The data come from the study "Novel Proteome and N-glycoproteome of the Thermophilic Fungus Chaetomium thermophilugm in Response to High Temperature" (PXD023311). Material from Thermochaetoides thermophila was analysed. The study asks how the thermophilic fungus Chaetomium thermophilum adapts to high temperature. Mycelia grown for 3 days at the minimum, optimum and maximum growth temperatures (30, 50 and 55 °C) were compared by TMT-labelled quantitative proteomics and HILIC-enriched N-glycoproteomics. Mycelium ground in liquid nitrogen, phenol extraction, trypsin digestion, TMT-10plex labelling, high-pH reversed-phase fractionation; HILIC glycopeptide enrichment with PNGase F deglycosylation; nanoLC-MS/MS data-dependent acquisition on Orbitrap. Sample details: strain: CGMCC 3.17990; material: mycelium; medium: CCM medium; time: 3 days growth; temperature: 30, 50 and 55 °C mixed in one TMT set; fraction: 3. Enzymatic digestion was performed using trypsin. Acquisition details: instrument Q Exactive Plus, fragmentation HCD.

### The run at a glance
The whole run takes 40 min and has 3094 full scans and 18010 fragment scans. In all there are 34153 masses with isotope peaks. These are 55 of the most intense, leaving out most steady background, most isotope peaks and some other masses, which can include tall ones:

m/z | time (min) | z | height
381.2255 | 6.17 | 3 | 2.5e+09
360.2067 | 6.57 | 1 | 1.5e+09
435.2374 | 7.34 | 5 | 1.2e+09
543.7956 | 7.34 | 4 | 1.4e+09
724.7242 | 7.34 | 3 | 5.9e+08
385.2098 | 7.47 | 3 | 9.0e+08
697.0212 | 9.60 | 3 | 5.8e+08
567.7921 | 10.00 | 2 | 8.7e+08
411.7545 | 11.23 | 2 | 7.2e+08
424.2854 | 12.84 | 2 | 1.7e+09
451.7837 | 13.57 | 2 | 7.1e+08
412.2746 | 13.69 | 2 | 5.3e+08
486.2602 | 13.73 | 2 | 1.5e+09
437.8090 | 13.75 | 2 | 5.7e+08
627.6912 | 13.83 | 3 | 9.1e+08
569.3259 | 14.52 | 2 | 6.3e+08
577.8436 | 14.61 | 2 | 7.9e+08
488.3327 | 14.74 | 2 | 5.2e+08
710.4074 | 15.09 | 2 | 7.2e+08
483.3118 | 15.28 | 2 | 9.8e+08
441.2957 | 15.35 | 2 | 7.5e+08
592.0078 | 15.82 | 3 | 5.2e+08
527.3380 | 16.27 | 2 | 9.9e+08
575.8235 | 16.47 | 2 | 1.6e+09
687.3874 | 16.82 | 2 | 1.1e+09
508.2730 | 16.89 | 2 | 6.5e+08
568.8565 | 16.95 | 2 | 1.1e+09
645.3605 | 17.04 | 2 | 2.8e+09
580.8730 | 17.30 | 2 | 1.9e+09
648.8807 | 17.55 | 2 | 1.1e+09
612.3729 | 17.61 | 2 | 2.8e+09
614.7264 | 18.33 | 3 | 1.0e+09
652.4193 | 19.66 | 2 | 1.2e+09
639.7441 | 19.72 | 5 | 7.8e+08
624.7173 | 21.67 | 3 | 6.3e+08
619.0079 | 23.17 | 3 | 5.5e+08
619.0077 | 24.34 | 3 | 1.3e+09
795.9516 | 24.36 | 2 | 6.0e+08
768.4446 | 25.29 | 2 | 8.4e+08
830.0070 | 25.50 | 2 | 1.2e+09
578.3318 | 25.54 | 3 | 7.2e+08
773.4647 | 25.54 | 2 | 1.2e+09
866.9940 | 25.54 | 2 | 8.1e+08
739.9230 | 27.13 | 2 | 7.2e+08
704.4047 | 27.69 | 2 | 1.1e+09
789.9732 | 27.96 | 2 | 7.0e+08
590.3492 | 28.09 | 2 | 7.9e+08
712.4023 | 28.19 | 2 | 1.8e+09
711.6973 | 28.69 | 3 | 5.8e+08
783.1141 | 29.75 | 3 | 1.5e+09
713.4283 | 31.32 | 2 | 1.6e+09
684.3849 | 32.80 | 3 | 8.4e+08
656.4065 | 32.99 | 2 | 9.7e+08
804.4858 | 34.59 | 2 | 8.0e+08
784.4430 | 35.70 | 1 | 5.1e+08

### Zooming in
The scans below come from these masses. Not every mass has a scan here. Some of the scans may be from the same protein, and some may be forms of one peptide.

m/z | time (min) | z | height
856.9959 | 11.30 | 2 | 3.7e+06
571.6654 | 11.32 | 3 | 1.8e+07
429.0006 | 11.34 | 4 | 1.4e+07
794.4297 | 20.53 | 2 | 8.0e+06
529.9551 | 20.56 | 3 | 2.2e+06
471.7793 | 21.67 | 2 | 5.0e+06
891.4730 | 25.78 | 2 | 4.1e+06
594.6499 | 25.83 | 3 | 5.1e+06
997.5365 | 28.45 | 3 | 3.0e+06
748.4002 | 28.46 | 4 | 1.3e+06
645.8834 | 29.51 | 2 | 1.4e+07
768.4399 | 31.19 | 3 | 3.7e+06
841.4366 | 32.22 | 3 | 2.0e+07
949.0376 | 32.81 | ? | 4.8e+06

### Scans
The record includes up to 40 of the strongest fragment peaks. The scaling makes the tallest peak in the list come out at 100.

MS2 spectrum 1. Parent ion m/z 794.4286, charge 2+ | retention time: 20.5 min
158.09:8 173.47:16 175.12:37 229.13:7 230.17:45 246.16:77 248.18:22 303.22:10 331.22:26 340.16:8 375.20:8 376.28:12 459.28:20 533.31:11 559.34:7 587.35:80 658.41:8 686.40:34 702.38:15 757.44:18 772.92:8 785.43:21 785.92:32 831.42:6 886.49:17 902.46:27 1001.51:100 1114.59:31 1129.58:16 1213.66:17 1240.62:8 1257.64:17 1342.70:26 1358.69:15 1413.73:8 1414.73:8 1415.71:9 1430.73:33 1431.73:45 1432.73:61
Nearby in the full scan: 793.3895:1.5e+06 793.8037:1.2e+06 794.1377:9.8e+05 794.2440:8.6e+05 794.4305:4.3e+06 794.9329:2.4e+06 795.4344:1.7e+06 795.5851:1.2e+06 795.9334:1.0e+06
Annotation:
y1 175.12
y2 246.16
y3 375.20
y5 587.35
y6 702.38
y7 831.42
y8 902.46
y10 1129.58
y11 1257.64
b1 331.22
b2 459.28
b4 686.40
b5 757.44
b6 886.49
b7 1001.51
b8 1114.59
b9 1213.66
b10 1342.70
b11 1413.73
y1-NH3 158.09
y2-NH3 229.13
y11-NH3 1240.62
a1 303.22
a3 559.34
a4 658.41
precursor-H2O++ 785.43
precursor-NH3++ 785.92
cleaved tag 230.17
b11 13C 1414.73
Top candidate: (tmt)-TQQVAEDLVEAR
Certainty: 99%
Alternative assignments: -

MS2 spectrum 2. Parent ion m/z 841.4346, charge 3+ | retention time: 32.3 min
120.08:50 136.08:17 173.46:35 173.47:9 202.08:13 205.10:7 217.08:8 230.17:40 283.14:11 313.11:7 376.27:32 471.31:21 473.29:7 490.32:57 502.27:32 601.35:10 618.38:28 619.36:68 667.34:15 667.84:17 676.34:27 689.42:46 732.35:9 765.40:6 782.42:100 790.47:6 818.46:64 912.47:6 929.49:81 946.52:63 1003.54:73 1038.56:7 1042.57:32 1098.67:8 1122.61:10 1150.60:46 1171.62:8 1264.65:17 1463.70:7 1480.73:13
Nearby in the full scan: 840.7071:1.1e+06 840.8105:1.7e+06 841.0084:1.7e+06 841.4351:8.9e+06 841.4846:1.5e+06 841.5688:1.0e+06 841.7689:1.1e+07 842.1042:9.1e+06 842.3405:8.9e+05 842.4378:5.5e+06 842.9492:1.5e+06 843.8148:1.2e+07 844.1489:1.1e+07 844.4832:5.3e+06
Annotation:
y1 376.27
y2 490.32
y3 619.36
y4 782.42
y5 929.49
y6 1042.57
y7 1171.62
b2 471.31
b3 618.38
b4 689.42
b5 818.46
b6 946.52
b7 1003.54
b8 1150.60
b9 1264.65
b11 1480.73
y2-NH3 473.29
y4-NH3 765.40
b3-NH3 601.35
b11-NH3 1463.70
a5 790.47
a8 1122.61
int. NS 202.08
int. GF 205.10
int. SE 217.08
F immonium 120.08
Y immonium 136.08
cleaved tag 230.17
Top candidate: (tmt)-LQFAEQGFNSELFYENK(tmt)
Certainty: 99%
Alternative assignments: -

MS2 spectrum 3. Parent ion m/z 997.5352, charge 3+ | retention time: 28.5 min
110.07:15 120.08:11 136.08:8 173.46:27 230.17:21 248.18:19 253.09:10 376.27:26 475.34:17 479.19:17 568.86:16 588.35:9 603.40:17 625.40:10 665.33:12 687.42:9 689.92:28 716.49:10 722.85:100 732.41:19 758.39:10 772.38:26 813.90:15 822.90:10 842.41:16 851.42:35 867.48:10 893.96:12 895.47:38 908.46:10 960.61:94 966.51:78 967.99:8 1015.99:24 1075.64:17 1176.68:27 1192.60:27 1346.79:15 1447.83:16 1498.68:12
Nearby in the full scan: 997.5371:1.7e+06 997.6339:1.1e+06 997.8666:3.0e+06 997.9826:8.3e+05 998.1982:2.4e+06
Annotation:
y1 376.27
y2 475.34
y3 603.40
y4 716.49
y6 960.61
y7 1075.64
y8 1176.68
y10 1346.79
y11 1447.83
b4 588.35
b6 732.41
b7 895.47
b8 966.51
b10 1192.60
b11++ 665.33
b12++ 722.85
b13++ 772.38
b14++ 822.90
b15++ 851.42
b18++ 1015.99
b14-H2O++ 813.90
b15-H2O++ 842.41
a7 867.48
int. HD 253.09
int. PEHD 479.19
H immonium 110.07
F immonium 120.08
Y immonium 136.08
cleaved tag 230.17
Top candidate: (tmt)-SLASSGYAPEHDVTGITDPFLQVK(tmt)
Certainty: 99%
Alternative assignments: -

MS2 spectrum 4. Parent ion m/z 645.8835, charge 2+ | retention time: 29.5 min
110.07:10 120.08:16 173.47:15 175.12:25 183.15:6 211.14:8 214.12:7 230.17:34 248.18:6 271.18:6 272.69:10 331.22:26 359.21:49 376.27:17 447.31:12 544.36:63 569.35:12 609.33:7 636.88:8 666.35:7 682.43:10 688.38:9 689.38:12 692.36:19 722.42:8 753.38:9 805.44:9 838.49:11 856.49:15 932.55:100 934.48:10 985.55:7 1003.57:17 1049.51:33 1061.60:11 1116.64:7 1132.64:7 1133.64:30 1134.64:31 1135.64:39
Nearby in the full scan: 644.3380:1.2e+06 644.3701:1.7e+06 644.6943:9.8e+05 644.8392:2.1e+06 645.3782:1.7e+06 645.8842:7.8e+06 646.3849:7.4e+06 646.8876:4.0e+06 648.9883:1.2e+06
Annotation:
y1 175.12
y5 609.33
y6 722.42
y8 932.55
b1 359.21
b3 569.35
b4 682.43
b6 856.49
b7 1003.57
b8 1116.64
y2-NH3 271.18
b6-H2O 838.49
b7-H2O 985.55
a1 331.22
precursor-H2O++ 636.88
int. PI-CO 183.15
int. PI 211.14
F immonium 120.08
cleaved tag 230.17
Top candidate: (tmt)-EPILSSFIR
Certainty: 99%
Alternative assignments: -

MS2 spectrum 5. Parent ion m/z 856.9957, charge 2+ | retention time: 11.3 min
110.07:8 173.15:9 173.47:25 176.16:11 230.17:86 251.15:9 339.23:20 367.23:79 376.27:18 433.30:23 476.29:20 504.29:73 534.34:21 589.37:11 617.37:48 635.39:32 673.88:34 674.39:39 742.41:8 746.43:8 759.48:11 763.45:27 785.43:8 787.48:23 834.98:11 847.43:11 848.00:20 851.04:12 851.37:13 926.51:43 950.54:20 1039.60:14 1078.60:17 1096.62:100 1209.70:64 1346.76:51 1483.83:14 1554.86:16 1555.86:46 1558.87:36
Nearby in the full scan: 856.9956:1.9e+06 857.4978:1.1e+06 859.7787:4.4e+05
Annotation:
y1 376.27
y2 433.30
y3 534.34
y4 635.39
y5 763.45
y6 926.51
y7 1039.60
y8 1096.62
y9 1209.70
y10 1346.76
y10++ 673.88
b1 367.23
b2 504.29
b3 617.37
b4 674.39
b5 787.48
b6 950.54
b7 1078.60
y5-NH3 746.43
a1 339.23
a2 476.29
a3 589.37
a5 759.48
int. HL 251.15
H immonium 110.07
cleaved tag 230.17
Top candidate: (tmt)-HHLGLYQTTGK(tmt)
Certainty: 99%
Alternative assignments: -

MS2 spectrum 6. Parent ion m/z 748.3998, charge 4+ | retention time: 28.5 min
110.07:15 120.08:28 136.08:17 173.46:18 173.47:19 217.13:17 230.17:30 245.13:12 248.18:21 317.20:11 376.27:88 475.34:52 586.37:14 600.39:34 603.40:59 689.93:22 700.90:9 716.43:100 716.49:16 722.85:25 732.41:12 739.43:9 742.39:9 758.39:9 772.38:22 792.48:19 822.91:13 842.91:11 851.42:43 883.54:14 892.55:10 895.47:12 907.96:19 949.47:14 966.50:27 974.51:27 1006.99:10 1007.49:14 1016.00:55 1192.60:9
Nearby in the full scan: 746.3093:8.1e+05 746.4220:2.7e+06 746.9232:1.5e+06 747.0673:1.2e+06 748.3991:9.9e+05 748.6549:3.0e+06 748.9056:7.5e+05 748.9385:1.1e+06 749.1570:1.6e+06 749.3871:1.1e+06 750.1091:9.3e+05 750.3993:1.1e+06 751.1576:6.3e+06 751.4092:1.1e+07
The same neutral mass as scan 3, at another charge and at about the same time. Shared peaks include scan 3's b13++, b14++, b15++, b18++, y1, y2, y3 and y4.
Annotation:
y1 376.27
y2 475.34
y3 603.40
y4 716.49
b1 317.20
b6 732.41
b7 895.47
b8 966.50
b10 1192.60
b12++ 722.85
b13++ 772.38
b14++ 822.91
b15++ 851.42
b16++ 907.96
b18++ 1016.00
y3-NH3 586.37
b17-H2O++ 949.47
b18-H2O++ 1006.99
int. PF-CO 217.13
int. PF 245.13
H immonium 110.07
F immonium 120.08
Y immonium 136.08
cleaved tag 230.17
b18-H2O++ 13C 1007.49
Top candidate: (tmt)-SLASSGYAPEHDVTGITDPFLQVK(tmt)
Certainty: 99%
Alternative assignments: -

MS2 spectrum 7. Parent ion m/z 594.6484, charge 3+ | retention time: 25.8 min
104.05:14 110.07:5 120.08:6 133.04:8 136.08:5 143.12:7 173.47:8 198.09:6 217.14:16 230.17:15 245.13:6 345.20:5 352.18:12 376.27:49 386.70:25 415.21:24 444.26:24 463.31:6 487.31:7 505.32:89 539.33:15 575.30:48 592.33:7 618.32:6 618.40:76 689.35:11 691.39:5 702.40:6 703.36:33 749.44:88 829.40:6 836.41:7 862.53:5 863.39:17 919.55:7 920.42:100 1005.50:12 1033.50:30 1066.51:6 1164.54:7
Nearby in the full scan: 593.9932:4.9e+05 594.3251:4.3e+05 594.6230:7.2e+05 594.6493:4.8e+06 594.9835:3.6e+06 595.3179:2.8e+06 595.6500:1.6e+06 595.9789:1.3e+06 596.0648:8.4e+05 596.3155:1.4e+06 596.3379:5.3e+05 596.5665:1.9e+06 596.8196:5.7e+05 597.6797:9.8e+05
Annotation:
y1 376.27
y2 505.32
y3 618.40
y4 749.44
y5 862.53
y6 919.55
b1 345.20
b2 444.26
b3 575.30
b4 703.36
b5 863.39
b6 920.42
b7 1033.50
b8 1164.54
y2-H2O 487.31
a7 1005.50
int. IM-CO 217.14
int. IM 245.13
M immonium 104.05
C(cam) immonium 133.04
cleaved tag 230.17
Top candidate: (tmt)-DVMQC(cam)GIMLEK(tmt)
Certainty: 99%
Alternative assignments: -

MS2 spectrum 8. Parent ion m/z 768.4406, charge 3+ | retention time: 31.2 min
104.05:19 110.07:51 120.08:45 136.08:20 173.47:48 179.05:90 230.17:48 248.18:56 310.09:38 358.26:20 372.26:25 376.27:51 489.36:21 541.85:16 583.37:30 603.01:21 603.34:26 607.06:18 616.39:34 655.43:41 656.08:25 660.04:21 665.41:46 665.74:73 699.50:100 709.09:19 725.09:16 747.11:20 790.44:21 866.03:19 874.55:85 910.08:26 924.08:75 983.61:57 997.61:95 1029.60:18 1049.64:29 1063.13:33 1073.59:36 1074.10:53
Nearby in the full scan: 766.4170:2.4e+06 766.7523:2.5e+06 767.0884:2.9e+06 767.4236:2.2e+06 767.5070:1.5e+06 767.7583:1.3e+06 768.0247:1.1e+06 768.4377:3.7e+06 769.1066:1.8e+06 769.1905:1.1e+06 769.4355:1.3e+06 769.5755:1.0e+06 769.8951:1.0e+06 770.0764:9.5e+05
Annotation:
y1 179.05
y2 310.09
b3++ 372.26
b6++ 541.85
b12++ 874.55
b13++ 924.08
b14++ 997.61
b15++ 1063.13
b12-NH3++ 866.03
M immonium 104.05
F immonium 120.08
cleaved tag 230.17
Top candidate: (tmt)-GK(tmt)VPLEGIRPIEVFMC(cam)
Certainty: 75%
Alternative assignments: something unlisted (confidence 25%)

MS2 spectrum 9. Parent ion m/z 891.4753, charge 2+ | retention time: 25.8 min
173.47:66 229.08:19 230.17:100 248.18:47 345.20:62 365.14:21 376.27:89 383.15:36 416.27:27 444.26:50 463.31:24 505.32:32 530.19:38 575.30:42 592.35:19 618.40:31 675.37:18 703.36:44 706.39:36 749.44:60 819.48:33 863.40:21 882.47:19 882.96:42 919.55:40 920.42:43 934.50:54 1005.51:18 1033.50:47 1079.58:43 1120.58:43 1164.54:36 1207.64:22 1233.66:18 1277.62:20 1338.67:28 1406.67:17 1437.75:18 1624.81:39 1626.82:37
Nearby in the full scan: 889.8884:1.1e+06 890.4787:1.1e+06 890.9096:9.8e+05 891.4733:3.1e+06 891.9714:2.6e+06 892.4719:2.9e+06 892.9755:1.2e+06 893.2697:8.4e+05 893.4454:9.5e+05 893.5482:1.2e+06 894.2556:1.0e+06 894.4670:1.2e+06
The same neutral mass as scan 7, in a different charge state and at about the same time. Recurring here: scan 7's b6, b7, b8, y1, y2, y3, y4 and y6.
Annotation:
y1 376.27
y2 505.32
y3 618.40
y4 749.44
y6 919.55
y7 1079.58
y8 1207.64
y9 1338.67
y10 1437.75
b1 345.20
b2 444.26
b3 575.30
b4 703.36
b5 863.40
b6 920.42
b7 1033.50
b8 1164.54
b9 1277.62
b10 1406.67
a2 416.27
a4 675.37
a7 1005.51
precursor-H2O++ 882.47
precursor-NH3++ 882.96
cleaved tag 230.17
Top candidate: (tmt)-DVMQC(cam)GIMLEK(tmt)
Certainty: 90%
Alternative assignments: -

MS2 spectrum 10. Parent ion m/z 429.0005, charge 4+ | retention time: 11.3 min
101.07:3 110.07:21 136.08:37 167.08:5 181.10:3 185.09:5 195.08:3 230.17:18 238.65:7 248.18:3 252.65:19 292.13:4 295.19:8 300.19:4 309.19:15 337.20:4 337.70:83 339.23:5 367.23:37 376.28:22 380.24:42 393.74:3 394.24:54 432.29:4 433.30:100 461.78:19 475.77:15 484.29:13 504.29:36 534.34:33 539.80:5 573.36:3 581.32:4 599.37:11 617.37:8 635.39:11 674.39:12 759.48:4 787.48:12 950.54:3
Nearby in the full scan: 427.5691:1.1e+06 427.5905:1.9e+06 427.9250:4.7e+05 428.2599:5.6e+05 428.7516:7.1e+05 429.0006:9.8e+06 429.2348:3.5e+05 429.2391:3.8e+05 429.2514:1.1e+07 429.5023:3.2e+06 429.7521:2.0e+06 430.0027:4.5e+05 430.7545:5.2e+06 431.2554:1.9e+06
Same neutral mass as scan 5, at another charge and at about the same time. Shared peaks include scan 5's b3, b4, b5, b6, y1, y2, y3 and y4.
Annotation:
y1 376.28
y2 433.30
y3 534.34
y4 635.39
b1 367.23
b2 504.29
b2++ 252.65
b3 617.37
b3++ 309.19
b4 674.39
b4++ 337.70
b5 787.48
b5++ 394.24
b6 950.54
b6++ 475.77
b7++ 539.80
b8-H2O++ 581.32
a1 339.23
a5 759.48
int. YQ 292.13
Q immonium 101.07
H immonium 110.07
Y immonium 136.08
cleaved tag 230.17
Top candidate: (tmt)-HHLGLYQTTGK(tmt)
Certainty: 99%
Alternative assignments: -

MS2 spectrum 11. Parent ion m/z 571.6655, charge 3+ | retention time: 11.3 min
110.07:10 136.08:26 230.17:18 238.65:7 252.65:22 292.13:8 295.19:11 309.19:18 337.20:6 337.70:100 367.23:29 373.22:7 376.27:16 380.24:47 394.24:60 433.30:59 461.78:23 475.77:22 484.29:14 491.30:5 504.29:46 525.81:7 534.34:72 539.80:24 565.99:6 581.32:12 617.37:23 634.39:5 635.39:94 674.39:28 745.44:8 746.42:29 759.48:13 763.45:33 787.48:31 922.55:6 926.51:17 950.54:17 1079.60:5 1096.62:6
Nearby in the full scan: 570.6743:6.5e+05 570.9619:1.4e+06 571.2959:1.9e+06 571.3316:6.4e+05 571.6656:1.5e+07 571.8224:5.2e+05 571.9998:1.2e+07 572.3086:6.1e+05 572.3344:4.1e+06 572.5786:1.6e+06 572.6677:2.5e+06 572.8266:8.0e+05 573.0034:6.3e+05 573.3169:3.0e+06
The same neutral mass as scan 10, at another charge and at about the same time. Recurring here: that scan's b5++, b6, b6++, b7++, y1, y2, y3 and y4.
Annotation:
y1 376.27
y2 433.30
y3 534.34
y4 635.39
y5 763.45
y6 926.51
y8 1096.62
b1 367.23
b2 504.29
b2++ 252.65
b3 617.37
b3++ 309.19
b4 674.39
b4++ 337.70
b5 787.48
b5++ 394.24
b6 950.54
b6++ 475.77
b7++ 539.80
y5-H2O 745.44
y5-NH3 746.42
y5-H2O++ 373.22
y8-NH3 1079.60
b8-H2O++ 581.32
a5 759.48
a6 922.55
precursor-NH3+++ 565.99
int. YQ 292.13
H immonium 110.07
Y immonium 136.08
cleaved tag 230.17
Top candidate: (tmt)-HHLGLYQTTGK(tmt)
Certainty: 99%
Alternative assignments: -

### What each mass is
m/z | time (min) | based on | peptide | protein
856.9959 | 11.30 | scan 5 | (tmt)-HHLGLYQTTGK(tmt) | Small COPII coat GTPase SAR1 (G0S5B2)
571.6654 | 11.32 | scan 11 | (tmt)-HHLGLYQTTGK(tmt) | Small COPII coat GTPase SAR1 (G0S5B2)
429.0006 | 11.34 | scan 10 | (tmt)-HHLGLYQTTGK(tmt) | Small COPII coat GTPase SAR1 (G0S5B2)
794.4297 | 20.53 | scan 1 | (tmt)-TQQVAEDLVEAR | MLP1
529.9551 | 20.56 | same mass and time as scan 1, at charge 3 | (tmt)-TQQVAEDLVEAR | MLP1
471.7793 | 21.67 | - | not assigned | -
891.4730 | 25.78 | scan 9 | (tmt)-DVMQC(cam)GIMLEK(tmt) | CTHT_0029840
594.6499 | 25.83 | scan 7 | (tmt)-DVMQC(cam)GIMLEK(tmt) | CTHT_0029840
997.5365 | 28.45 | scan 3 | (tmt)-SLASSGYAPEHDVTGITDPFLQVK(tmt) | AP-1 complex subunit gamma (G0SGW9)
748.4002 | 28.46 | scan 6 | (tmt)-SLASSGYAPEHDVTGITDPFLQVK(tmt) | AP-1 complex subunit gamma (G0SGW9)
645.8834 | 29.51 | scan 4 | (tmt)-EPILSSFIR | AP-1 complex subunit gamma (G0SGW9)
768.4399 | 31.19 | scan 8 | (tmt)-GK(tmt)VPLEGIRPIEVFMC(cam) (uncertain) | Small COPII coat GTPase SAR1 (G0S5B2), if the peptide is right
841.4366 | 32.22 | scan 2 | (tmt)-LQFAEQGFNSELFYENK(tmt) | CTHT_0029840
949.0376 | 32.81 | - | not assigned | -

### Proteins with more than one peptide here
- Scans 2, 7 and 9: 2 peptides of Eukaryotic translation initiation factor 5B (CTHT_0029840, G0S8G9, Chaetomium thermophilum). These scans cover residues 688-704 and 909-919 of its 1116 residues.
- Scans 3, 4 and 6: 2 peptides of AP-1 complex subunit gamma (CTHT_0067850, G0SGW9, Chaetomium thermophilum). These scans cover residues 230-253 and 440-448 of its 854 residues.